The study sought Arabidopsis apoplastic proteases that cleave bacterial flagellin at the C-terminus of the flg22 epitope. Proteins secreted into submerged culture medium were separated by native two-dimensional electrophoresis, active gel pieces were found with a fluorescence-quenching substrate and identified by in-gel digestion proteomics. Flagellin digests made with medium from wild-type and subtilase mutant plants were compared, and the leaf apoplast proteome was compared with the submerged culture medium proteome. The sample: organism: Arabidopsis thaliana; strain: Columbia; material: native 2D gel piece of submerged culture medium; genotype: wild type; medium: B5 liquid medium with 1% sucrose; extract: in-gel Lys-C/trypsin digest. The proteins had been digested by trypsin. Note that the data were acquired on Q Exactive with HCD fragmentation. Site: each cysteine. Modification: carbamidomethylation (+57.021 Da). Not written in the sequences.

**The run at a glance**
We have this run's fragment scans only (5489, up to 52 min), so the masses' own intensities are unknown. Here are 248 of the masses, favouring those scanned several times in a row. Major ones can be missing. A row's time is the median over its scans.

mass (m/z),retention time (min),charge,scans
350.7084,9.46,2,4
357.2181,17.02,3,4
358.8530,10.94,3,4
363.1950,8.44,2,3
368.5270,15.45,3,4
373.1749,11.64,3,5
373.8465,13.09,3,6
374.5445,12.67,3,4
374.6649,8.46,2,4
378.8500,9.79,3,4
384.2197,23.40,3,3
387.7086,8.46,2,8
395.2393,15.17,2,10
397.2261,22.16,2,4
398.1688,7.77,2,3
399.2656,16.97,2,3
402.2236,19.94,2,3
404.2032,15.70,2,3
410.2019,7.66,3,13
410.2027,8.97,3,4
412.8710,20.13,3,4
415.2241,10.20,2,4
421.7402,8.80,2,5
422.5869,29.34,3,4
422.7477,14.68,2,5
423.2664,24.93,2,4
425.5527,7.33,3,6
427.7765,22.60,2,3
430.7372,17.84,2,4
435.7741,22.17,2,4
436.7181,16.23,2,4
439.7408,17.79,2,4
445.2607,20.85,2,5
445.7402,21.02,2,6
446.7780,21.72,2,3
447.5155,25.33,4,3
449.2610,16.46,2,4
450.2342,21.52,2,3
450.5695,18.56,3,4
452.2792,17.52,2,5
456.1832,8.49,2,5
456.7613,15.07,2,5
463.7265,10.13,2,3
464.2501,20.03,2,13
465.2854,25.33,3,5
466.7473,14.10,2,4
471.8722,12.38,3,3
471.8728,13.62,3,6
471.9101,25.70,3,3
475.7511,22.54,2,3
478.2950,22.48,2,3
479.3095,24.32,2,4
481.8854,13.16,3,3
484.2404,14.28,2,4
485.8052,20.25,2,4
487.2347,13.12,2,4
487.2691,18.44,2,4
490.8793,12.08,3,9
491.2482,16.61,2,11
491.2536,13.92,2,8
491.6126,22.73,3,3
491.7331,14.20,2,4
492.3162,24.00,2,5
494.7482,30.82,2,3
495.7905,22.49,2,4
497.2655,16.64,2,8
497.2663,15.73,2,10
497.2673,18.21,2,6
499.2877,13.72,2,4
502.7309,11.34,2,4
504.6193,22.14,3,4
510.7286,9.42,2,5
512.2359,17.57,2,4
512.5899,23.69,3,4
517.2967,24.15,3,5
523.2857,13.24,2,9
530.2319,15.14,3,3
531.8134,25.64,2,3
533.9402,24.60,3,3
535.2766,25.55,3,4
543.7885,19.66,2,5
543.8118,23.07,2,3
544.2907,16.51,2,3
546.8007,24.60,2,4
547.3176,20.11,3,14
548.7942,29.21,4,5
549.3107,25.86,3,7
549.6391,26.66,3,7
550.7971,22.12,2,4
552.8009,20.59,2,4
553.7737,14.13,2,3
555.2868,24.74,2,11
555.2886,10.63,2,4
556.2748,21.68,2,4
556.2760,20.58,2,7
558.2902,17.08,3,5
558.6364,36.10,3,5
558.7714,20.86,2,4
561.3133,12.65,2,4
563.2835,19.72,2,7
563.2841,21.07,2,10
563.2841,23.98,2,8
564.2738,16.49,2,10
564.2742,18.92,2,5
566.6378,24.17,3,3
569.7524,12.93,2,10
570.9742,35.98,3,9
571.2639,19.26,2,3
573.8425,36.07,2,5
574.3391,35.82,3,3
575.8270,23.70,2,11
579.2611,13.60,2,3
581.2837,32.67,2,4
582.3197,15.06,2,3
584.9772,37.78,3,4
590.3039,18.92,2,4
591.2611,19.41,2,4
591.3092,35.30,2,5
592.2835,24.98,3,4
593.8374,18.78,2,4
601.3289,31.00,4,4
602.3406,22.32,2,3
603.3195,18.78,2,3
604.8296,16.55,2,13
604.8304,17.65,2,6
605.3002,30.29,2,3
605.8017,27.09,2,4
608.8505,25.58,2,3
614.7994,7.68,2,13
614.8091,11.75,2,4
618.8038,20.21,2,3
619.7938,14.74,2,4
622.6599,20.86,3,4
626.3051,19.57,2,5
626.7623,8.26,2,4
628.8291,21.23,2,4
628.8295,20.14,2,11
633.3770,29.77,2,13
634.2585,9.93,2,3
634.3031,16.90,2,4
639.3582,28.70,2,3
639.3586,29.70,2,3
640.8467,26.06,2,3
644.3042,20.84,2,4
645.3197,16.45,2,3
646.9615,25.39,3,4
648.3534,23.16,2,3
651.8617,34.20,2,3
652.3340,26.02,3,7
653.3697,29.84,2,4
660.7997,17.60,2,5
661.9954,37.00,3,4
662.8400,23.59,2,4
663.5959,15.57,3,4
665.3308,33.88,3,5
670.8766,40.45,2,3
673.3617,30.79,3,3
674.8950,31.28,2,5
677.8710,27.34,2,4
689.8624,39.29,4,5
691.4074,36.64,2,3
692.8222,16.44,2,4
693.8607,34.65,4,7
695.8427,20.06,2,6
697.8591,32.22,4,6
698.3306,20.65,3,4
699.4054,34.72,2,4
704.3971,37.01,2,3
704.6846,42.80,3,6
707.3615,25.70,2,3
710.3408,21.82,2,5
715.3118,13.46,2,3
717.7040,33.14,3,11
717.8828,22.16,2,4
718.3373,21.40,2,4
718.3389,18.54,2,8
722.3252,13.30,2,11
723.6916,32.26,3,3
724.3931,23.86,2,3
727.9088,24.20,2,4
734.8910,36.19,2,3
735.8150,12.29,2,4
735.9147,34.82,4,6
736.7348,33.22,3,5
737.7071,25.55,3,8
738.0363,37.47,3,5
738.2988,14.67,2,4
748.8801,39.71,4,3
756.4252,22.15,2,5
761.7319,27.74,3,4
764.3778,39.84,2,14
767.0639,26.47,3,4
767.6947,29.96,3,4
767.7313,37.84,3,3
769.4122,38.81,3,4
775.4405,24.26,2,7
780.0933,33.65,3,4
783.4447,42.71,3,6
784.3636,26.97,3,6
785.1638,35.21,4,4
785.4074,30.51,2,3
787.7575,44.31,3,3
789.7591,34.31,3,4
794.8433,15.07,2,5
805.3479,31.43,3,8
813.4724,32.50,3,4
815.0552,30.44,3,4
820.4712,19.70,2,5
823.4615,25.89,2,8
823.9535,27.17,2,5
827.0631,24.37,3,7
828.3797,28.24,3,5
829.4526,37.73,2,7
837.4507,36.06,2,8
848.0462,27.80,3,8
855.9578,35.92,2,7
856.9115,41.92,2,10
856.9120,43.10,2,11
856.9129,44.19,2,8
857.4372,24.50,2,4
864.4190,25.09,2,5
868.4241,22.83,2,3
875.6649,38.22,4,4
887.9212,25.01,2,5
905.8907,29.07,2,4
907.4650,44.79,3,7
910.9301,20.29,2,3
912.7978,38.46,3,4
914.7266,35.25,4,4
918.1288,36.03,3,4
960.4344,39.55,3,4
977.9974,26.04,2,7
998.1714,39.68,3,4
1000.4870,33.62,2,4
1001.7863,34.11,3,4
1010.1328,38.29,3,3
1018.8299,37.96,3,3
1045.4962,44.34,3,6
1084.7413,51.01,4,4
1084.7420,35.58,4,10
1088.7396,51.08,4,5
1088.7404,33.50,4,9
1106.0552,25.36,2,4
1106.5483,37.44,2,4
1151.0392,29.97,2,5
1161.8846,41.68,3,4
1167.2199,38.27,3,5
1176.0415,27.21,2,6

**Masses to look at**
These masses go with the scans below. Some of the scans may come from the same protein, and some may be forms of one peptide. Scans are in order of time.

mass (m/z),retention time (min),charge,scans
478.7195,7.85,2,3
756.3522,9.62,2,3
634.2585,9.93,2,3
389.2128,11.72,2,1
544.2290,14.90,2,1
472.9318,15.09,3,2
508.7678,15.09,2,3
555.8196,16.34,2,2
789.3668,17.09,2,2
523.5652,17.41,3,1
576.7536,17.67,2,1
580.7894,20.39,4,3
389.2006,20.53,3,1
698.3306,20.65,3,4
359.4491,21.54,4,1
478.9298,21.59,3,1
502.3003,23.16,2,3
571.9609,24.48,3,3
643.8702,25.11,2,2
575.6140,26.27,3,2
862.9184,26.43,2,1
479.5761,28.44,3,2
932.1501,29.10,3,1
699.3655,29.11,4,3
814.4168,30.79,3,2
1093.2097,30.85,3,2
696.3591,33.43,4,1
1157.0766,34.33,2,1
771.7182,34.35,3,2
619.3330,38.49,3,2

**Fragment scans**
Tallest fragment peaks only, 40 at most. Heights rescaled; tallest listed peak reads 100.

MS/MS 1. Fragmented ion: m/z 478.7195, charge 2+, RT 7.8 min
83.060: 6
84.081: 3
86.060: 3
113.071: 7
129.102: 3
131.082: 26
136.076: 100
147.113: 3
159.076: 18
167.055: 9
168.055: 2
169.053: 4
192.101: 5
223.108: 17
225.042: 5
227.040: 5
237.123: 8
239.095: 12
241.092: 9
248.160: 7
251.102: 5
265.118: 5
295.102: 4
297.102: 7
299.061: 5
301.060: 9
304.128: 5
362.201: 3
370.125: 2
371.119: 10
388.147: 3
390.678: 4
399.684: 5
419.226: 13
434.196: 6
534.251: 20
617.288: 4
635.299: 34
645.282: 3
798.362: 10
Annotated peaks: 147.113 -> y1, 248.160 -> y2, 362.201 -> y3, 419.226 -> y4, 534.251 -> y5, 635.299 -> y6, 798.362 -> y7, 399.684 -> y7++, 159.076 -> b2, 129.102 -> y1-H2O, 617.288 -> y6-H2O, 390.678 -> y7-H2O++, 434.196 -> y8-H2O++, 304.128 -> b3-H2O, 131.082 -> a2, 223.108 -> internal SY-CO, 237.123 -> internal YT-CO, 251.102 -> internal SY, 265.118 -> internal YT, 388.147 -> internal TDGN, 84.081 -> K-NH3 immonium, 136.076 -> Y immonium
Suggested sequence: ASYTDGNTK, 99%
Protein: Early nodulin-like protein 15 (ENODL15, Q9SZ51, Arabidopsis thaliana)

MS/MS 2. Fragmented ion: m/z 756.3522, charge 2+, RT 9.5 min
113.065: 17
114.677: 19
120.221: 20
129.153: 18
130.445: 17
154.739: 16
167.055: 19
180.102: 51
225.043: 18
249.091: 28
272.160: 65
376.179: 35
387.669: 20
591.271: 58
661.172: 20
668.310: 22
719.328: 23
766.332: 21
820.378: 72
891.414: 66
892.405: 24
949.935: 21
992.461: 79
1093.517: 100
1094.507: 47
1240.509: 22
Annotated peaks: 376.179 -> y3, 591.271 -> y5, 719.328 -> y6, 820.378 -> y7, 891.414 -> y8, 992.461 -> y9, 1093.517 -> y10, 272.160 -> b3, 668.310 -> y12-H2O++, 249.091 -> internal M(ox)T
Suggested sequence: SAIM(ox)TTATQTNNDK, 99%
Protein: CO(2)-response secreted protease (CRSP, Q9LNU1, Arabidopsis thaliana)

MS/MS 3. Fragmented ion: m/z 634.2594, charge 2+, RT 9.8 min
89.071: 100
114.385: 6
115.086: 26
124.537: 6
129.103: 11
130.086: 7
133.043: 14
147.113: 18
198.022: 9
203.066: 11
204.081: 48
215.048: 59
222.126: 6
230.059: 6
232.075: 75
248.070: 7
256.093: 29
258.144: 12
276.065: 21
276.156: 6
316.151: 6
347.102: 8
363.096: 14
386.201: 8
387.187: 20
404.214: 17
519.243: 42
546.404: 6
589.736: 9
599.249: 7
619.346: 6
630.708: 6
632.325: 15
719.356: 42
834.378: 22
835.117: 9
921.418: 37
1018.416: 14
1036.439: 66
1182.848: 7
Annotated peaks: 147.113 -> y1, 276.156 -> y2, 404.214 -> y3, 519.243 -> y4, 632.325 -> y5, 719.356 -> y6, 834.378 -> y7, 921.418 -> y8, 1036.439 -> y9, 232.075 -> b2, 347.102 -> b3, 129.103 -> y1-H2O, 130.086 -> y1-NH3, 258.144 -> y2-H2O, 386.201 -> y3-H2O, 387.187 -> y3-NH3, 589.736 -> y10-H2O++, 204.081 -> a2, 203.066 -> internal DS, 248.070 -> internal CD-CO, 276.065 -> internal CD, 316.151 -> internal DSL, 363.096 -> internal CDS, 133.043 -> C(cam) immonium
Suggested sequence: ACDSDSLDQEK, 99%
Protein: CO(2)-response secreted protease (CRSP, Q9LNU1, Arabidopsis thaliana)

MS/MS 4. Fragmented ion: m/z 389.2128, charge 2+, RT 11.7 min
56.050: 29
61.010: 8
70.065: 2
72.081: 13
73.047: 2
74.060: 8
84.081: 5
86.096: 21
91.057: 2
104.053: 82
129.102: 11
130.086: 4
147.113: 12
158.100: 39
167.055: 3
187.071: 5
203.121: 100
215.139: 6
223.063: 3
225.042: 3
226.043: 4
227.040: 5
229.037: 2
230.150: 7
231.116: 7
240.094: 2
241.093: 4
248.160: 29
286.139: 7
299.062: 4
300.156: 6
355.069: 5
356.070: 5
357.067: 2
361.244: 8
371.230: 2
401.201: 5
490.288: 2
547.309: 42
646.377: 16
Annotated peaks: 147.113 -> y1, 248.160 -> y2, 361.244 -> y3, 490.288 -> y4, 547.309 -> y5, 646.377 -> y6, 231.116 -> b2, 129.102 -> y1-H2O, 130.086 -> y1-NH3, 230.150 -> y2-H2O, 203.121 -> a2, 187.071 -> internal GE, 215.139 -> internal IT, 286.139 -> internal VGE, 300.156 -> internal GEI, 401.201 -> internal GEIT, 72.081 -> V immonium, 74.060 -> T immonium, 84.081 -> K-NH3 immonium, 86.096 -> L/I immonium, 104.053 -> M immonium
Suggested sequence: MVGEITK, 99%
Protein: Serine carboxypeptidase-like 51 (SCPL51, Q67Y83, Arabidopsis thaliana)

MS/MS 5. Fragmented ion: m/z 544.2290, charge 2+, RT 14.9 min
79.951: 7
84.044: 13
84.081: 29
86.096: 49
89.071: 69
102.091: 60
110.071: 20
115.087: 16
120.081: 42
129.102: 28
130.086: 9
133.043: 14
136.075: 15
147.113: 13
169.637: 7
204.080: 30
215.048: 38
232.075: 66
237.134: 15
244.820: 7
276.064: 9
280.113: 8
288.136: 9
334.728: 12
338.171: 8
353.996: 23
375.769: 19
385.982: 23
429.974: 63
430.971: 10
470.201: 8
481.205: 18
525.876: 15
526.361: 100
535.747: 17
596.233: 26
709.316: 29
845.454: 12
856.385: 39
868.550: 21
Annotated peaks: 147.113 -> y1, 481.205 -> y4, 596.233 -> y5, 709.316 -> y6, 856.385 -> y7, 232.075 -> b2, 129.102 -> y1-H2O, 130.086 -> y1-NH3, 204.080 -> a2, 84.081 -> K-NH3 immonium, 86.096 -> L/I immonium, 120.081 -> F immonium, 133.043 -> C(cam) immonium
Suggested sequence: ACFIDCSSK, 99%
Protein: At5g60520 (MUF9.15, Q9FKJ5, Arabidopsis thaliana)

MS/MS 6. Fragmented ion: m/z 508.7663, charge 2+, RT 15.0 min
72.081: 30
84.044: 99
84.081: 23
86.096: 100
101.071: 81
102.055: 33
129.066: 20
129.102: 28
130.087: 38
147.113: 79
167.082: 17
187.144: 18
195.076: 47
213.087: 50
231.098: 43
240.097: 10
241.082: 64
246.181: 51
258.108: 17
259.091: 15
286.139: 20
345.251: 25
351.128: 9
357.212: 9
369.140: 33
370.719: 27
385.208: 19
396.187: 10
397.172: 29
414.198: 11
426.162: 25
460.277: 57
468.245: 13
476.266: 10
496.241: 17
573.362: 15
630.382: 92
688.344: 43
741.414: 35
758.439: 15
Annotated peaks: 147.113 -> y1, 246.181 -> y2, 345.251 -> y3, 460.277 -> y4, 573.362 -> y5, 630.382 -> y6, 758.439 -> y7, 259.091 -> b2, 129.102 -> y1-H2O, 130.087 -> y1-NH3, 741.414 -> y7-NH3, 370.719 -> y7-H2O++, 241.082 -> b2-H2O, 369.140 -> b3-H2O, 426.162 -> b4-H2O, 102.055 -> a1, 231.098 -> a2, 240.097 -> internal EQ-H2O, 258.108 -> internal EQ, 286.139 -> internal GLD, 385.208 -> internal GLDV, 414.198 -> internal QGLD, 72.081 -> V immonium, 84.044 -> E-H2O immonium, 84.081 -> K-NH3 immonium, 86.096 -> L/I immonium, 101.071 -> Q immonium
Suggested sequence: EEQGLDVVK, 99%
Protein: Glycerophosphodiester phosphodiesterase GDPDL3 (GDPDL3, Q9SZ11, Arabidopsis thaliana)

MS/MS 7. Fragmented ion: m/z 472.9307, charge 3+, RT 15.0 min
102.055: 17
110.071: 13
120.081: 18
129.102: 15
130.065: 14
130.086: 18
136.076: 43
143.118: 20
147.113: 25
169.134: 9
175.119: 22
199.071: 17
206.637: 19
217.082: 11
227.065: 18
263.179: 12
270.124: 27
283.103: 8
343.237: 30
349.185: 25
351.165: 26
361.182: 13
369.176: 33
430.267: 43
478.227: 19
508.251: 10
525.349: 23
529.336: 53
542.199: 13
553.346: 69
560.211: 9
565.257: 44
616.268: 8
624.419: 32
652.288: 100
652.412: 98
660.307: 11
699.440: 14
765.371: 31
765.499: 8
Annotated peaks: 175.119 -> y1, 349.185 -> y3, 478.227 -> y4, 565.257 -> y5, 652.288 -> y6, 765.371 -> y7, 553.346 -> b5, 652.412 -> b6, 765.499 -> b7, 120.081 -> b2-NH3++, 525.349 -> a5, 624.419 -> a6, 199.071 -> internal SE-H2O, 217.082 -> internal SE, 102.055 -> E immonium
Suggested sequence: VRSPIVISSESSR, 99%
Protein: CO(2)-response secreted protease (CRSP, Q9LNU1, Arabidopsis thaliana)

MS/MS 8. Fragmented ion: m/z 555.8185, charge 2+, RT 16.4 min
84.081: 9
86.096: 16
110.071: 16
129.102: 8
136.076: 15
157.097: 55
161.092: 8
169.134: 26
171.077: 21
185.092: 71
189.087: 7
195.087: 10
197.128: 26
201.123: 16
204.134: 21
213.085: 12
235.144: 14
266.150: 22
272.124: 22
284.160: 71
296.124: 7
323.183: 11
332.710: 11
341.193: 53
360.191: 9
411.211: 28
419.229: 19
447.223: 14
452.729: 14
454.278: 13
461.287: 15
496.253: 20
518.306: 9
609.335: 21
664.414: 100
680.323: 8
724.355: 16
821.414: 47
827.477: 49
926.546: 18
Annotated peaks: 204.134 -> y2, 341.193 -> y3, 454.278 -> y4, 664.414 -> y6, 332.710 -> y6++, 827.477 -> y7, 926.546 -> y8, 185.092 -> b2, 284.160 -> b3, 447.223 -> b4, 129.102 -> y1-H2O, 323.183 -> y3-H2O, 266.150 -> b3-H2O, 157.097 -> a2, 419.229 -> a4, 169.134 -> internal PV-CO, 195.087 -> internal HG, 197.128 -> internal PV, 360.191 -> internal PVY, 461.287 -> internal PLIH, 518.306 -> internal PLIHG, 84.081 -> K-NH3 immonium, 86.096 -> L/I immonium, 110.071 -> H immonium, 136.076 -> Y immonium
Suggested sequence: SPVYPLIHGK, 99%
Protein: CO(2)-response secreted protease (CRSP, Q9LNU1, Arabidopsis thaliana)

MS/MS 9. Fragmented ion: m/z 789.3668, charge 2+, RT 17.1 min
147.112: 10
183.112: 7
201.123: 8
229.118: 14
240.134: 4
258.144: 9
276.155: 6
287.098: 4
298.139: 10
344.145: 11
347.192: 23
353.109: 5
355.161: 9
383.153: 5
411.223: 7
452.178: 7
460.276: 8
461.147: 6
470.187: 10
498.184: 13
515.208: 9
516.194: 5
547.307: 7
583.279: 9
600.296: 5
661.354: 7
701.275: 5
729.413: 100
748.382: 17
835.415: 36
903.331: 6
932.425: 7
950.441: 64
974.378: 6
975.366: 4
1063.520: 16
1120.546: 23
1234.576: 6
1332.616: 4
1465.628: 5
Annotated peaks: 147.112 -> y1, 276.155 -> y2, 347.192 -> y3, 460.276 -> y4, 547.307 -> y5, 661.354 -> y6, 748.382 -> y7, 835.415 -> y8, 950.441 -> y9, 1063.520 -> y10, 1120.546 -> y11, 229.118 -> b2, 344.145 -> b3, 515.208 -> b5, 258.144 -> y2-H2O, 932.425 -> y9-H2O, 498.184 -> b5-NH3, 201.123 -> a2, 287.098 -> internal DNG
Suggested sequence: LDDNGLDSSNSLAEK, 99%
Protein: Serine carboxypeptidase-like 51 (SCPL51, Q67Y83, Arabidopsis thaliana)

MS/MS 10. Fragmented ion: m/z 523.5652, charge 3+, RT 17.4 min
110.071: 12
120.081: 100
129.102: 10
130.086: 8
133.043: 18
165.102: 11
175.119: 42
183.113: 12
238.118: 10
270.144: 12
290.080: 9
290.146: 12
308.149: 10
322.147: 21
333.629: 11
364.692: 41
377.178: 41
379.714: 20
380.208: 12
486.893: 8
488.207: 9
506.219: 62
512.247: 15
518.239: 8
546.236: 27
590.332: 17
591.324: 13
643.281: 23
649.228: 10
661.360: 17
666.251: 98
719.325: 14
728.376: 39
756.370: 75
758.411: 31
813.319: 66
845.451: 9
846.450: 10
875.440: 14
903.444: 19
Annotated peaks: 175.119 -> y1, 290.146 -> y2, 377.178 -> y3, 506.219 -> y4, 666.251 -> y5, 333.629 -> y5++, 813.319 -> y6, 719.325 -> y11++, 546.236 -> b4, 643.281 -> b5, 322.147 -> b5++, 756.370 -> b6, 903.444 -> b7, 488.207 -> y4-H2O, 649.228 -> y5-NH3, 518.239 -> a4, 728.376 -> a6, 875.440 -> a7, 290.080 -> internal CE, 512.247 -> internal EREP, 120.081 -> F immonium, 133.043 -> C(cam) immonium
Suggested sequence: MEREPLFCESDR, 99%
Protein: Serine carboxypeptidase-like 51 (SCPL51, Q67Y83, Arabidopsis thaliana)

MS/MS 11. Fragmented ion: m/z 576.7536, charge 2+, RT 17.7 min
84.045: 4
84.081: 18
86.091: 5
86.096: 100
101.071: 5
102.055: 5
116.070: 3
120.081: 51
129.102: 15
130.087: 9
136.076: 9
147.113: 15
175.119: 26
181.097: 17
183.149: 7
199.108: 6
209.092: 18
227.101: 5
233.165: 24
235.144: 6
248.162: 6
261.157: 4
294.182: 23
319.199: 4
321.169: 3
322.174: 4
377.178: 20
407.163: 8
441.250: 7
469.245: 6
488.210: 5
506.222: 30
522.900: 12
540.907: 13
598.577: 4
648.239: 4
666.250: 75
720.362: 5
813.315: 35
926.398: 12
Against scan 10, the neutral mass is about 416.18 Da lighter. Recurring here: that scan's y1, y3, y4, y5 and y6. Shifted by that mass: that scan's b5 to 227.101 (b2 here).
Annotated peaks: 175.119 -> y1, 377.178 -> y3, 506.222 -> y4, 666.250 -> y5, 813.315 -> y6, 407.163 -> y6++, 926.398 -> y7, 227.101 -> b2, 488.210 -> y4-H2O, 648.239 -> y5-H2O, 209.092 -> b2-H2O, 322.174 -> b3-H2O, 469.245 -> b4-H2O, 102.055 -> a1, 199.108 -> a2, 233.165 -> internal LF-CO, 261.157 -> internal LF, 84.045 -> E-H2O immonium, 86.096 -> L/I immonium, 120.081 -> F immonium
Suggested sequence: EPLFCESDR, 99%
Protein: Serine carboxypeptidase-like 51 (SCPL51, Q67Y83, Arabidopsis thaliana)

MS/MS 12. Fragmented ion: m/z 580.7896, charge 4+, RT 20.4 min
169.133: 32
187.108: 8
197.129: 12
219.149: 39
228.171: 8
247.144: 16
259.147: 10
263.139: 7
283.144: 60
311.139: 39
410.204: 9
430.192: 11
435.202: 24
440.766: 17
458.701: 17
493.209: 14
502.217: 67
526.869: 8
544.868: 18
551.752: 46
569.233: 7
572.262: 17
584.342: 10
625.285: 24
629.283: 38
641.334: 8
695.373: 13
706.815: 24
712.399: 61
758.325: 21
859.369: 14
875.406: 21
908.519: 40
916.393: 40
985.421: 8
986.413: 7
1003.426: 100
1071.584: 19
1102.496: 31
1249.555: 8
Annotated peaks: 435.202 -> y3, 572.262 -> y4, 629.283 -> y5, 758.325 -> y6, 859.369 -> y7, 430.192 -> y7++, 916.393 -> y8, 458.701 -> y8++, 1003.426 -> y9, 502.217 -> y9++, 1102.496 -> y10, 551.752 -> y10++, 1249.555 -> y11, 625.285 -> y11++, 706.815 -> y12++, 228.171 -> b2, 584.342 -> b5, 712.399 -> b7, 908.519 -> b9, 1071.584 -> b10, 985.421 -> y9-H2O, 493.209 -> y9-H2O++, 695.373 -> b7-NH3, 169.133 -> internal PV-CO, 187.108 -> internal VS, 197.129 -> internal PV, 219.149 -> internal FV-CO, 247.144 -> internal FV, 263.139 -> internal VY, 283.144 -> internal YF-CO, 311.139 -> internal YF
Suggested sequence: VKLDQAGPVYFVSGTEGHCQK, 99%
Protein: Early nodulin-like protein 15 (ENODL15, Q9SZ51, Arabidopsis thaliana)

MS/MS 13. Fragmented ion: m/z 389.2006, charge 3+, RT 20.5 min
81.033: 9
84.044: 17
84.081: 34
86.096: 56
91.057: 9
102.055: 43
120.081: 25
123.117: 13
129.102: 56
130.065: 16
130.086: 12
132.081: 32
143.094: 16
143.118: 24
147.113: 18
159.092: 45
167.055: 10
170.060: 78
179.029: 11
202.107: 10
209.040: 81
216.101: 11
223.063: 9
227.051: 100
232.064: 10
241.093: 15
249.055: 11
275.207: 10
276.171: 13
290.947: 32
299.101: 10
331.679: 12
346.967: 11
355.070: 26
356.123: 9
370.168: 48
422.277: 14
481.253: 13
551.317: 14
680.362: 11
Annotated peaks: 147.113 -> y1, 275.207 -> y2, 422.277 -> y3, 551.317 -> y4, 680.362 -> y5, 129.102 -> y1-H2O, 130.086 -> y1-NH3, 331.679 -> y5-H2O++, 481.253 -> y8-H2O++, 84.044 -> E-H2O immonium, 84.081 -> K-NH3 immonium, 86.096 -> L/I immonium, 102.055 -> E immonium, 120.081 -> F immonium, 159.092 -> W immonium
Suggested sequence: WEGLEEFKK, 99%
Protein: Serine carboxypeptidase-like 51 (SCPL51, Q67Y83, Arabidopsis thaliana)

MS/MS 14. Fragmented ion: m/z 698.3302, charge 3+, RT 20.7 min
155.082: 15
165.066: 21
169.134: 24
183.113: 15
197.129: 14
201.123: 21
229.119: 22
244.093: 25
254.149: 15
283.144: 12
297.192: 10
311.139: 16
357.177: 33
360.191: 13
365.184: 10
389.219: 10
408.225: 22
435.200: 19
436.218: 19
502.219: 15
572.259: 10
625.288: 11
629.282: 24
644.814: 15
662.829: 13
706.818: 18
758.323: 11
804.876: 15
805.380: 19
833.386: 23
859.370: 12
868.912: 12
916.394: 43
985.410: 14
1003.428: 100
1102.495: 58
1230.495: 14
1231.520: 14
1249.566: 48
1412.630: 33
Relative to scan 12, the neutral mass is about 227.16 Da lighter. Shared peaks include that scan's y7, y8, y9, y9++, y10, y11, y11++ and y12++. Moved by the same mass: that scan's b5 to 357.177 (b3 here).
Annotated peaks: 435.200 -> y3, 572.259 -> y4, 629.282 -> y5, 758.323 -> y6, 859.370 -> y7, 916.394 -> y8, 1003.428 -> y9, 502.219 -> y9++, 1102.495 -> y10, 1249.566 -> y11, 625.288 -> y11++, 1412.630 -> y12, 706.818 -> y12++, 804.876 -> y14++, 833.386 -> y15++, 868.912 -> y16++, 229.119 -> b2, 357.177 -> b3, 985.410 -> y9-H2O, 201.123 -> a2, 155.082 -> internal GP, 169.134 -> internal PV-CO, 197.129 -> internal PV, 244.093 -> internal DQ, 254.149 -> internal GPV, 283.144 -> internal YF-CO, 311.139 -> internal YF, 360.191 -> internal PVY, 805.380 -> y14++ isotope
Suggested sequence: LDQAGPVYFVSGTEGHCQK, 99%
Protein: Early nodulin-like protein 15 (ENODL15, Q9SZ51, Arabidopsis thaliana)

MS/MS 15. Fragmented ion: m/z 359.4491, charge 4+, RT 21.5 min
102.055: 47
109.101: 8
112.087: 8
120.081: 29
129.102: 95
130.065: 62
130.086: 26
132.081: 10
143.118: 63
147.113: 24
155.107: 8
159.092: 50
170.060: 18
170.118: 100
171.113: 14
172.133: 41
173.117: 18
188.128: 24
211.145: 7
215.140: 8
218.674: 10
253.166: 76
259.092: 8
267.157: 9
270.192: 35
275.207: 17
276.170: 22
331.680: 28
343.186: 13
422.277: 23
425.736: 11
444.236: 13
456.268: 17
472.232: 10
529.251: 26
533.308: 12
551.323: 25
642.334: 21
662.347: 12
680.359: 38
Compared with scan 13, this peptide measures about 269.19 Da heavier. The peaks in common include that scan's y1, y2, y3, y4 and y5.
Annotated peaks: 147.113 -> y1, 275.207 -> y2, 422.277 -> y3, 551.323 -> y4, 680.359 -> y5, 425.736 -> y7++, 270.192 -> b2, 456.268 -> b3, 642.334 -> b5, 129.102 -> y1-H2O, 130.086 -> y1-NH3, 533.308 -> y4-H2O, 267.157 -> y4-H2O++, 662.347 -> y5-H2O, 331.680 -> y5-H2O++, 253.166 -> b2-NH3, 143.118 -> internal GL-CO, 171.113 -> internal GL, 259.092 -> internal EE, 276.170 -> internal FK, 343.186 -> internal RW, 472.232 -> internal RWE, 529.251 -> internal RWEG, 102.055 -> E immonium, 112.087 -> R-NH3 immonium, 120.081 -> F immonium, 159.092 -> W immonium
Suggested sequence: LRWEGLEEFKK, 99%
Protein: Serine carboxypeptidase-like 51 (SCPL51, Q67Y83, Arabidopsis thaliana)

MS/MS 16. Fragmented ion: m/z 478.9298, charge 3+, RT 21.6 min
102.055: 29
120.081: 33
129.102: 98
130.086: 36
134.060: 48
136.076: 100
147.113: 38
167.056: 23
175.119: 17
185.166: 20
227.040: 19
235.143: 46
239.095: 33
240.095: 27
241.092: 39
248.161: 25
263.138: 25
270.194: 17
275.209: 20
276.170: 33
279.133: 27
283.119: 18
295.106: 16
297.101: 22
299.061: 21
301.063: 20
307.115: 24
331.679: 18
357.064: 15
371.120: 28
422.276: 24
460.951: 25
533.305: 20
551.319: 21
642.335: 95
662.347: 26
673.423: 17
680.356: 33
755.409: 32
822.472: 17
The same neutral mass as scan 15, in a different charge state and at about the same time. The peaks in common include scan 15's b2, b5, y1, y2, y3, y4 and y5.
Annotated peaks: 147.113 -> y1, 275.209 -> y2, 422.276 -> y3, 551.319 -> y4, 680.356 -> y5, 270.194 -> b2, 642.335 -> b5, 755.409 -> b6, 129.102 -> y1-H2O, 130.086 -> y1-NH3, 533.305 -> y4-H2O, 662.347 -> y5-H2O, 331.679 -> y5-H2O++, 102.055 -> E immonium, 120.081 -> F immonium
Suggested sequence: LRWEGLEEFKK, 99%
Protein: Serine carboxypeptidase-like 51 (SCPL51, Q67Y83, Arabidopsis thaliana)

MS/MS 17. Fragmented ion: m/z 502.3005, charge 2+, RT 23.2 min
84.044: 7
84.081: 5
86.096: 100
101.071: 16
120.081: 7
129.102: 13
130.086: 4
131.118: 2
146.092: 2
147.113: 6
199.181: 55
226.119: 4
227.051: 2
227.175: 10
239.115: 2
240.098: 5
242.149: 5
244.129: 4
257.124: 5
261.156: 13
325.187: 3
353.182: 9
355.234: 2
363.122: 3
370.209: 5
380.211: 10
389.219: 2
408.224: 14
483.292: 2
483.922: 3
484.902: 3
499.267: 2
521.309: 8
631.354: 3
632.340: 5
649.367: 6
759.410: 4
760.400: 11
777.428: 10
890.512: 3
Annotated peaks: 147.113 -> y1, 261.156 -> y2, 408.224 -> y3, 521.309 -> y4, 649.367 -> y5, 325.187 -> y5++, 777.428 -> y6, 389.219 -> y6++, 890.512 -> y7, 227.175 -> b2, 355.234 -> b3, 483.292 -> b4, 129.102 -> y1-H2O, 130.086 -> y1-NH3, 244.129 -> y2-NH3, 632.340 -> y5-NH3, 760.400 -> y6-NH3, 199.181 -> a2, 242.149 -> internal LQ, 257.124 -> internal QQ, 370.209 -> internal LQQ, 84.044 -> Q-NH3 immonium, 84.081 -> K-NH3 immonium, 86.096 -> L/I immonium, 101.071 -> Q immonium, 120.081 -> F immonium
Suggested sequence: LLQQLFNK, 99%
Protein: Serine carboxypeptidase-like 51 (SCPL51, Q67Y83, Arabidopsis thaliana)

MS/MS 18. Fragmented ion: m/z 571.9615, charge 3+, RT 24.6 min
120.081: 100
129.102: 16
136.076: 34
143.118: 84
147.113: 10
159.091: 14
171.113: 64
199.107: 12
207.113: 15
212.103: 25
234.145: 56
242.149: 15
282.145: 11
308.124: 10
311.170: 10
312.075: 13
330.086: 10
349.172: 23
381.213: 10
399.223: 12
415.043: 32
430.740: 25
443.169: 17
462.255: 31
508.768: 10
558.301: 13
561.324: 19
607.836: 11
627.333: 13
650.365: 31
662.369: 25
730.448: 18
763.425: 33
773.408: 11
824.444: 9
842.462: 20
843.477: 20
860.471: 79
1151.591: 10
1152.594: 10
Annotated peaks: 147.113 -> y1, 234.145 -> y2, 349.172 -> y3, 462.255 -> y4, 561.324 -> y5, 662.369 -> y6, 763.425 -> y7, 860.471 -> y8, 430.740 -> y8++, 1151.591 -> y11, 171.113 -> b2, 242.149 -> b3, 129.102 -> y1-H2O, 842.462 -> y8-H2O, 311.170 -> b4-H2O, 143.118 -> a2, 199.107 -> internal PT, 308.124 -> internal YGS, 399.223 -> internal PTTV, 627.333 -> internal PTTVID, 120.081 -> F immonium, 136.076 -> Y immonium, 1152.594 -> y11 isotope
Suggested sequence: AVASAYGSFPTTVIDSK, 99%
Protein: CO(2)-response secreted protease (CRSP, Q9LNU1, Arabidopsis thaliana)

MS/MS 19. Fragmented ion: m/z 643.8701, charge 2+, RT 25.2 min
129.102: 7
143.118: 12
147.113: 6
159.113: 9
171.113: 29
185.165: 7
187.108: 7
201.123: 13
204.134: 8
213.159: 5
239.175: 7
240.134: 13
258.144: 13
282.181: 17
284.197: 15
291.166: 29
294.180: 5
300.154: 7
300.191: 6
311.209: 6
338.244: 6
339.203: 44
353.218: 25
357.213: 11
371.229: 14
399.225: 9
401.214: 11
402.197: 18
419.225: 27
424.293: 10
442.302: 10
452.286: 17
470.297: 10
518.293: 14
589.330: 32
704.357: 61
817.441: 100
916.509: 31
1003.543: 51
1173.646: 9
Annotated peaks: 147.113 -> y1, 204.134 -> y2, 291.166 -> y3, 419.225 -> y4, 518.293 -> y5, 589.330 -> y6, 704.357 -> y7, 817.441 -> y8, 916.509 -> y9, 1003.543 -> y10, 1173.646 -> y12, 171.113 -> b2, 284.197 -> b3, 371.229 -> b4, 470.297 -> b5, 129.102 -> y1-H2O, 187.108 -> y2-NH3, 401.214 -> y4-H2O, 402.197 -> y4-NH3, 353.218 -> b4-H2O, 452.286 -> b5-H2O, 143.118 -> a2, 442.302 -> a5, 185.165 -> internal VI-CO, 201.123 -> internal LS, 213.159 -> internal VI, 240.134 -> internal GLS-H2O, 258.144 -> internal GLS, 282.181 -> internal LSV-H2O, 300.154 -> internal IDA, 300.191 -> internal LSV, 357.213 -> internal GLSV, 399.225 -> internal VIDA
Suggested sequence: LGLSVIDAVQSGK, 99%
Protein: Serine carboxypeptidase-like 51 (SCPL51, Q67Y83, Arabidopsis thaliana)

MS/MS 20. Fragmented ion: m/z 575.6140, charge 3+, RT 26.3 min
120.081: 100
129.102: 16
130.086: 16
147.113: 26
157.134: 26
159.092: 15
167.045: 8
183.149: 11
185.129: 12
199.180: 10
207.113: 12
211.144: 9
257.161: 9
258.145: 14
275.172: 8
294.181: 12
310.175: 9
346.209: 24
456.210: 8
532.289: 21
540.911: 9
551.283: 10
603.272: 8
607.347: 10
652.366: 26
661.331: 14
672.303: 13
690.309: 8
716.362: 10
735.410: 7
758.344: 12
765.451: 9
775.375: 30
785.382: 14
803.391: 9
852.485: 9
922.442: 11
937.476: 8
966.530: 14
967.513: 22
Annotated peaks: 147.113 -> y1, 275.172 -> y2, 346.209 -> y3, 532.289 -> y4, 661.331 -> y5, 775.375 -> y6, 922.442 -> y7, 211.144 -> b2, 716.362 -> b7, 803.391 -> b8, 129.102 -> y1-H2O, 130.086 -> y1-NH3, 257.161 -> y2-H2O, 258.145 -> y2-NH3, 758.344 -> y6-NH3, 551.283 -> b6-H2O, 785.382 -> b8-H2O, 183.149 -> a2, 456.210 -> internal PPSSS, 120.081 -> F immonium, 159.092 -> W immonium
Suggested sequence: IPPSSSFSFNEWAQK, 99%
Protein: Early nodulin-like protein 15 (ENODL15, Q9SZ51, Arabidopsis thaliana)

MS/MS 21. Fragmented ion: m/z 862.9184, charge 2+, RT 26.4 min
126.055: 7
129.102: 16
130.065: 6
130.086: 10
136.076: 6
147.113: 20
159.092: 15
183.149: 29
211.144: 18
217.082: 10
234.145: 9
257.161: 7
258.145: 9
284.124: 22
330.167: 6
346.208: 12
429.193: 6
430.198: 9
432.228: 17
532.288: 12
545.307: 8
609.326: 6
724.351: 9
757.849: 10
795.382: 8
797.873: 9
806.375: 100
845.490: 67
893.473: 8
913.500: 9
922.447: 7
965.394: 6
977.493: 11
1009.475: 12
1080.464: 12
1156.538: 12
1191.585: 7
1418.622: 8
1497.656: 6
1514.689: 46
Same neutral mass as scan 20, at another charge and at about the same time. The peaks in common include scan 20's b2, y1, y3, y4 and y7.
Annotated peaks: 147.113 -> y1, 346.208 -> y3, 532.288 -> y4, 922.447 -> y7, 1009.475 -> y8, 1156.538 -> y9, 1514.689 -> y13, 757.849 -> y13++, 806.375 -> y14++, 211.144 -> b2, 129.102 -> y1-H2O, 130.086 -> y1-NH3, 257.161 -> y2-H2O, 258.145 -> y2-NH3, 1497.656 -> y13-NH3, 183.149 -> a2, 159.092 -> W immonium
Suggested sequence: IPPSSSFSFNEWAQK, 99%
Protein: Early nodulin-like protein 15 (ENODL15, Q9SZ51, Arabidopsis thaliana)

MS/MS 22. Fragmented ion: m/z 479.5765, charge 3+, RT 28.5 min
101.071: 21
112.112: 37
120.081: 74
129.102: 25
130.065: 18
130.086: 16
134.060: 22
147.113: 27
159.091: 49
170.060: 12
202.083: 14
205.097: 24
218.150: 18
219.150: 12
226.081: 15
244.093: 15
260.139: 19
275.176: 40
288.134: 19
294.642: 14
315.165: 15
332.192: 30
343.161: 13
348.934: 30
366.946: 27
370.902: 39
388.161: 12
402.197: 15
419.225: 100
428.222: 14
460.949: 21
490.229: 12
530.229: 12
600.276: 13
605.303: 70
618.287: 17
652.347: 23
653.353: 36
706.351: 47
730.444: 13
Annotated peaks: 147.113 -> y1, 218.150 -> y2, 332.192 -> y3, 419.225 -> y4, 605.303 -> y5, 706.351 -> y6, 244.093 -> b2, 343.161 -> b3, 490.229 -> b4, 618.287 -> b6, 129.102 -> y1-H2O, 130.086 -> y1-NH3, 402.197 -> y4-NH3, 294.642 -> y5-NH3++, 226.081 -> b2-H2O, 530.229 -> b5-NH3, 600.276 -> b6-H2O, 101.071 -> a1, 315.165 -> a3, 202.083 -> internal SN, 205.097 -> internal FG, 260.139 -> internal TW-CO, 288.134 -> internal TW, 388.161 -> internal WSN, 120.081 -> F immonium, 159.091 -> W immonium
Suggested sequence: QDVFGALTWSNAK, 99%
Protein: CO(2)-response secreted protease (CRSP, Q9LNU1, Arabidopsis thaliana)

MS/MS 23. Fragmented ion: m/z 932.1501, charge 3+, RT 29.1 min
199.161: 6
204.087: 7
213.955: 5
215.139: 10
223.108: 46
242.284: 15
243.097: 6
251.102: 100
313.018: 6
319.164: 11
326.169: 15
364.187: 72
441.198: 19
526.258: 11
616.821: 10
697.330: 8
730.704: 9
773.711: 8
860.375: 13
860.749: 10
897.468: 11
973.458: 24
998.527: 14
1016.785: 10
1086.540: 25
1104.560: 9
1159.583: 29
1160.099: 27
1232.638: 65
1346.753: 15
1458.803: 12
Annotated peaks: 897.468 -> y8, 998.527 -> y9, 1232.638 -> y11, 616.821 -> y11++, 1458.803 -> y13, 1159.583 -> y20++, 251.102 -> b2, 364.187 -> b3, 223.108 -> a2, 326.169 -> internal PLD, 441.198 -> internal PLDD
Suggested sequence: SYILPLDDQQYLLPHTSLVQDAHK, 90%
Protein: Glycerophosphodiester phosphodiesterase GDPDL3 (GDPDL3, Q9SZ11, Arabidopsis thaliana)

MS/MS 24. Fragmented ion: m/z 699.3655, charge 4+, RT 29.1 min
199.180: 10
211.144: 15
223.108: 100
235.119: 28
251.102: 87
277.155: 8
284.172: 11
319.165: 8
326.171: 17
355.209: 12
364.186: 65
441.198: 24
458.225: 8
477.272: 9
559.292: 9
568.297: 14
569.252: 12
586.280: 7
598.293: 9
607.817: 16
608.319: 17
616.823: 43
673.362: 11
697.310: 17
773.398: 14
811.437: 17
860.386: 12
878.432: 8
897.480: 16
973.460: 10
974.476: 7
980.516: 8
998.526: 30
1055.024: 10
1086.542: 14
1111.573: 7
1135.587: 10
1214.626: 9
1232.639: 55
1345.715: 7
Same neutral mass as scan 23, in a different charge state and at about the same time. Shared peaks include scan 23's b2, b3, y8, y9, y11 and y11++.
Annotated peaks: 284.172 -> y2, 355.209 -> y3, 598.293 -> y5, 897.480 -> y8, 998.526 -> y9, 1135.587 -> y10, 568.297 -> y10++, 1232.639 -> y11, 616.823 -> y11++, 1345.715 -> y12, 673.362 -> y12++, 811.437 -> y14++, 773.398 -> y20+++, 251.102 -> b2, 364.186 -> b3, 477.272 -> b4, 980.516 -> y9-H2O, 559.292 -> y10-H2O++, 1214.626 -> y11-H2O, 607.817 -> y11-H2O++, 223.108 -> a2, 211.144 -> internal LP, 235.119 -> internal PH, 277.155 -> internal YI, 326.171 -> internal PLD, 441.198 -> internal PLDD, 608.319 -> y11-H2O++ isotope
Suggested sequence: SYILPLDDQQYLLPHTSLVQDAHK, 99%
Protein: Glycerophosphodiester phosphodiesterase GDPDL3 (GDPDL3, Q9SZ11, Arabidopsis thaliana)

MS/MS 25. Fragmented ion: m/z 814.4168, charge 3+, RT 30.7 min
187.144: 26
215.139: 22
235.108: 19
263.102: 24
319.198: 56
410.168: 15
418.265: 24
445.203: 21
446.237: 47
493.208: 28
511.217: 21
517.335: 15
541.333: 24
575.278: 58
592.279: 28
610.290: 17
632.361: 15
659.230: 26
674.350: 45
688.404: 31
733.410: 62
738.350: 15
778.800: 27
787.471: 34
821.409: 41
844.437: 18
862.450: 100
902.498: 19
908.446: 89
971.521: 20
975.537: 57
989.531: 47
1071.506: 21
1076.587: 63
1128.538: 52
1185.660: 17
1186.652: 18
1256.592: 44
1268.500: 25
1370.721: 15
Annotated peaks: 446.237 -> y4, 575.278 -> y5, 674.350 -> y6, 821.409 -> y7, 908.446 -> y8, 1071.506 -> y9, 1128.538 -> y10, 1256.592 -> y12, 541.333 -> b5, 688.404 -> b6, 787.471 -> b7, 902.498 -> b8, 989.531 -> b9, 1185.660 -> b11, 1370.721 -> b14, 971.521 -> b9-H2O, 235.108 -> internal SF, 1186.652 -> b11 isotope
Suggested sequence: KADLLFVDSPVGAGYSFVEGNQK, 99%
Protein: Serine carboxypeptidase-like 51 (SCPL51, Q67Y83, Arabidopsis thaliana)
Probable co-eluting peptide: FDFTVQNDGEDVTLETDVVTAK/3 at m/z 815.05, with 263.102 -> b2, 319.198 -> y3, 410.168 -> b3, 418.265 -> y4, 511.217 -> b4, 517.335 -> y5, 610.290 -> b5, 632.361 -> y6, 733.410 -> y7, 738.350 -> b6, 862.450 -> y8, 975.537 -> y9, 1076.587 -> y10, 1268.500 -> b11

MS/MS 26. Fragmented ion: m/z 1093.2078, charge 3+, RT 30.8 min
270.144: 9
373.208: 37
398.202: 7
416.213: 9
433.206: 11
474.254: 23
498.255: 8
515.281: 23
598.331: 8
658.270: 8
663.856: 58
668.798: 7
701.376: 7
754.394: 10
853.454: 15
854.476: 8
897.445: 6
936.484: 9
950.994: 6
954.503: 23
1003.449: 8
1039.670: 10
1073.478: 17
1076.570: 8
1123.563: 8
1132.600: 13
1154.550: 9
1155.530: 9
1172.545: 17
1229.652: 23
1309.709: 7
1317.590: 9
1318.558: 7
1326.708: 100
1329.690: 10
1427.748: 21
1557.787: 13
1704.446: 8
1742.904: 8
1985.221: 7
Annotated peaks: 373.208 -> y3, 474.254 -> y4, 701.376 -> y6, 1132.600 -> y10, 1229.652 -> y11, 1326.708 -> y12, 663.856 -> y12++, 1427.748 -> y13, 1742.904 -> y16, 416.213 -> b4, 515.281 -> b5, 1073.478 -> b11, 1172.545 -> b12, 398.202 -> b4-H2O, 498.255 -> b5-NH3, 1155.530 -> b12-NH3, 1317.590 -> b13-H2O
Suggested sequence: TVTNVGEDGEAVYTVSVETPPGFNIQVTPEK, 90%
Protein: CO(2)-response secreted protease (CRSP, Q9LNU1, Arabidopsis thaliana)

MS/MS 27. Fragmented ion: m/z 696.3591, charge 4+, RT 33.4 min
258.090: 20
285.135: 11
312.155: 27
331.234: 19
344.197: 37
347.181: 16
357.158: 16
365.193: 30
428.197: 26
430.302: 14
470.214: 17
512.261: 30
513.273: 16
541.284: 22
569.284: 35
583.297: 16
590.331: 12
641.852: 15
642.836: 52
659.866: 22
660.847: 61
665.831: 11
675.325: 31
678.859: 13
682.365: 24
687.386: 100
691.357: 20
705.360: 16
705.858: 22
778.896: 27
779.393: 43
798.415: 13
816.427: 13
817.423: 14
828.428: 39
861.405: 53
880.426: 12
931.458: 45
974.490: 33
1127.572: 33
Annotated peaks: 331.234 -> y3, 430.302 -> y4, 590.331 -> y5, 687.386 -> y6, 344.197 -> y6++, 816.427 -> y7, 931.458 -> y8, 1127.572 -> y10, 365.193 -> b3, 512.261 -> b4, 675.325 -> b5, 861.405 -> b6, 974.490 -> b7, 705.360 -> b12++, 778.896 -> b13++, 828.428 -> b14++, 798.415 -> y7-H2O, 347.181 -> b3-H2O, 258.090 -> internal PC, 285.135 -> internal HF, 312.155 -> internal PVD, 357.158 -> internal PCV, 428.197 -> internal PCVA, 541.284 -> internal PCVAL, 705.858 -> b12++ isotope, 779.393 -> b13++ isotope
Suggested sequence: NLHFYWILGAGHFVPVDEPCVALK, 99%
Protein: Serine carboxypeptidase-like 51 (SCPL51, Q67Y83, Arabidopsis thaliana)

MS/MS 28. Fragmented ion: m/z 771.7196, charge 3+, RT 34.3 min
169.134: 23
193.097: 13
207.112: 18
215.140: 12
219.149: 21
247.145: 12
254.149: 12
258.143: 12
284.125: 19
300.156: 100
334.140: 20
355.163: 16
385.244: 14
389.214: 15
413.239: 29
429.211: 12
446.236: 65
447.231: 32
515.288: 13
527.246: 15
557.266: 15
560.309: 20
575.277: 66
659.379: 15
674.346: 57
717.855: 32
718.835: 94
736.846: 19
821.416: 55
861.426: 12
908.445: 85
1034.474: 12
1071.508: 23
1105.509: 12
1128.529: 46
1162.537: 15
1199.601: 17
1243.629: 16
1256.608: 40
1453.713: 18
Against scan 25, this peptide measures about 128.09 Da lighter. Recurring here: scan 25's y4, y5, y6, y7, y8, y9 and y10. Shifted by that mass: scan 25's b5 to 413.239 (b4 here), b6 to 560.309 (b5 here), b7 to 659.379 (b6 here), b9 to 861.426 (b8 here).
Annotated peaks: 389.214 -> y3, 446.236 -> y4, 575.277 -> y5, 674.346 -> y6, 821.416 -> y7, 908.445 -> y8, 1071.508 -> y9, 1128.529 -> y10, 300.156 -> b3, 413.239 -> b4, 560.309 -> b5, 659.379 -> b6, 861.426 -> b8, 258.143 -> y2-NH3, 429.211 -> y4-NH3, 557.266 -> y5-H2O, 527.246 -> y9-H2O++, 717.855 -> y14-H2O++, 385.244 -> a4, 219.149 -> internal FV-CO, 247.145 -> internal FV, 254.149 -> internal PVG
Suggested sequence: ADLLFVDSPVGAGYSFVEGNQK, 99%
Protein: Serine carboxypeptidase-like 51 (SCPL51, Q67Y83, Arabidopsis thaliana)

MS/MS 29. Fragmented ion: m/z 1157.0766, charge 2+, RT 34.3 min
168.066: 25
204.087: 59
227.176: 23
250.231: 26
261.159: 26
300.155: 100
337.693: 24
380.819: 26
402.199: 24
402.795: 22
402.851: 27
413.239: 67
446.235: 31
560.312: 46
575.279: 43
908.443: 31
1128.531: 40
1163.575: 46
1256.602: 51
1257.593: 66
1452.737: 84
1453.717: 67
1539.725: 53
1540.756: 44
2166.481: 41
The same neutral mass as scan 28, in a different charge state and at about the same time. Recurring here: scan 28's b3, b4, b5, y4, y5, y8 and y10.
Annotated peaks: 446.235 -> y4, 575.279 -> y5, 908.443 -> y8, 1128.531 -> y10, 1256.602 -> y12, 1539.725 -> y15, 300.155 -> b3, 413.239 -> b4, 560.312 -> b5, 227.176 -> internal LL, 261.159 -> internal LF
Suggested sequence: ADLLFVDSPVGAGYSFVEGNQK, 90%
Protein: Serine carboxypeptidase-like 51 (SCPL51, Q67Y83, Arabidopsis thaliana)

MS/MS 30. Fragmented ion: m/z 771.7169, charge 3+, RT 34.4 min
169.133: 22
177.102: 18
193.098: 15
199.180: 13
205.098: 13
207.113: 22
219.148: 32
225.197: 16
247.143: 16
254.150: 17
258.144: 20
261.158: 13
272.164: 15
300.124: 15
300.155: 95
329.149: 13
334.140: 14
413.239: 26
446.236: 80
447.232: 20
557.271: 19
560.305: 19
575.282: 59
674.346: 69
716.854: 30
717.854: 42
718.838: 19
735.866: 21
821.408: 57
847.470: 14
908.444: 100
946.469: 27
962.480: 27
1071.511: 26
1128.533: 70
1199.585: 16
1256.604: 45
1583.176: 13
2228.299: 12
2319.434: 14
The same precursor as scan 28 and at about the same time. The peaks in common include that scan's b5, y4, y5, y6, y7, y8, y9 and y10.
Annotated peaks: 446.236 -> y4, 575.282 -> y5, 674.346 -> y6, 821.408 -> y7, 908.444 -> y8, 1071.511 -> y9, 1128.533 -> y10, 1199.585 -> y11, 1256.604 -> y12, 300.155 -> b3, 413.239 -> b4, 560.305 -> b5, 258.144 -> y2-NH3, 557.271 -> y5-H2O, 717.854 -> y14-H2O++, 272.164 -> a3, 219.148 -> internal FV-CO, 247.143 -> internal FV, 254.150 -> internal PVG, 261.158 -> internal LF
Suggested sequence: ADLLFVDSPVGAGYSFVEGNQK, 99%
Protein: Serine carboxypeptidase-like 51 (SCPL51, Q67Y83, Arabidopsis thaliana)

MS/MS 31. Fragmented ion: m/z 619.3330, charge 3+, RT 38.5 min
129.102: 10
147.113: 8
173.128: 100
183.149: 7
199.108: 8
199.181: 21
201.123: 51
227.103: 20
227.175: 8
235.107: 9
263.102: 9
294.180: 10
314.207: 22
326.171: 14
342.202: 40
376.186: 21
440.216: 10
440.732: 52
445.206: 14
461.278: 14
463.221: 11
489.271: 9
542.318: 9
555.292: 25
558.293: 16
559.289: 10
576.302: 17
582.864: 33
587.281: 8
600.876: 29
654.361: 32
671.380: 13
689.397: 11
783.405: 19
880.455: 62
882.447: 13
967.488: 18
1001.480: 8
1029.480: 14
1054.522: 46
Annotated peaks: 147.113 -> y1, 294.180 -> y2, 555.292 -> y4, 654.361 -> y5, 783.405 -> y6, 880.455 -> y7, 440.732 -> y7++, 967.488 -> y8, 1054.522 -> y9, 201.123 -> b2, 314.207 -> b3, 542.318 -> b5, 129.102 -> y1-H2O, 671.380 -> b6-H2O, 173.128 -> a2, 199.108 -> internal PE-CO, 199.181 -> internal LI-CO, 227.103 -> internal PE, 227.175 -> internal LI, 235.107 -> internal DF-CO, 263.102 -> internal DF, 326.171 -> internal PEV, 342.202 -> internal LID, 376.186 -> internal IDF, 440.216 -> internal PEVN, 463.221 -> internal DFIS, 489.271 -> internal LIDF, 587.281 -> internal PEVNF
Suggested sequence: TVLIDFISSPEVNFFK, 99%
Protein: Glycerophosphodiester phosphodiesterase GDPDL3 (GDPDL3, Q9SZ11, Arabidopsis thaliana)

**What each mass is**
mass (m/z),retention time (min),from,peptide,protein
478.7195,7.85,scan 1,ASYTDGNTK,ENODL15
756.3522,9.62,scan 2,SAIM(ox)TTATQTNNDK,CRSP
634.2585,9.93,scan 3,ACDSDSLDQEK,CRSP
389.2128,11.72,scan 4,MVGEITK,SCPL51
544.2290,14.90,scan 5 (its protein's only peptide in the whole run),ACFIDCSSK,MUF9.15 (rests on one peptide)
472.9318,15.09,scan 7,VRSPIVISSESSR,CRSP
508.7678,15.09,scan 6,EEQGLDVVK,GDPDL3
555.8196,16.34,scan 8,SPVYPLIHGK,CRSP
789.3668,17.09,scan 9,LDDNGLDSSNSLAEK,SCPL51
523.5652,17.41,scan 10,MEREPLFCESDR,SCPL51
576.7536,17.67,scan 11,EPLFCESDR,SCPL51
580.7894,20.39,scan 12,VKLDQAGPVYFVSGTEGHCQK,ENODL15
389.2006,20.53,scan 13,WEGLEEFKK,SCPL51
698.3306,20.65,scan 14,LDQAGPVYFVSGTEGHCQK,ENODL15
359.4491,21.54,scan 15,LRWEGLEEFKK,SCPL51
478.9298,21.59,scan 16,LRWEGLEEFKK,SCPL51
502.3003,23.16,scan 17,LLQQLFNK,SCPL51
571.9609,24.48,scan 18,AVASAYGSFPTTVIDSK,CRSP
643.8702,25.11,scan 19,LGLSVIDAVQSGK,SCPL51
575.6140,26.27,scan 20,IPPSSSFSFNEWAQK,ENODL15
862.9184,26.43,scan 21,IPPSSSFSFNEWAQK,ENODL15
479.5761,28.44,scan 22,QDVFGALTWSNAK,CRSP
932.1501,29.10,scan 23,SYILPLDDQQYLLPHTSLVQDAHK,GDPDL3
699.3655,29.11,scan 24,SYILPLDDQQYLLPHTSLVQDAHK,GDPDL3
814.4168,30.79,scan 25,KADLLFVDSPVGAGYSFVEGNQK,SCPL51
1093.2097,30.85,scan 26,TVTNVGEDGEAVYTVSVETPPGFNIQVTPEK,CRSP
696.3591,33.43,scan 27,NLHFYWILGAGHFVPVDEPCVALK,SCPL51
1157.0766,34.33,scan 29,ADLLFVDSPVGAGYSFVEGNQK,SCPL51
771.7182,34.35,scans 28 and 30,ADLLFVDSPVGAGYSFVEGNQK,SCPL51
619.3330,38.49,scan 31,TVLIDFISSPEVNFFK,GDPDL3

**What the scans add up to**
- Scans 1, 12, 14, 20 and 21: 4 peptides of Early nodulin-like protein 15 (ENODL15, Q9SZ51, Arabidopsis thaliana). These scans cover residues 38-52 and 90-119 of its 177 residues.
- Scans 2, 3, 7, 8, 18, 22 and 26: 7 peptides of CO(2)-response secreted protease (CRSP, Q9LNU1, Arabidopsis thaliana). These scans cover residues 367-376, 390-400, 441-457, 573-586, 686-716, 740-752 and 755-767 of its 769 residues.
- Scans 4, 9, 10, 11, 13, 15, 16, 17, 19, 25, 27, 28, 29 and 30: 11 peptides of Serine carboxypeptidase-like 51 (SCPL51, Q67Y83, Arabidopsis thaliana). These scans cover residues 105-127, 144-151, 175-187, 221-235, 394-416 and 427-457 of its 461 residues.
- Scans 6, 23, 24 and 31: 3 peptides of Glycerophosphodiester phosphodiesterase GDPDL3 (GDPDL3, Q9SZ11, Arabidopsis thaliana). These scans cover residues 199-214, 267-290 and 507-515 of its 759 residues.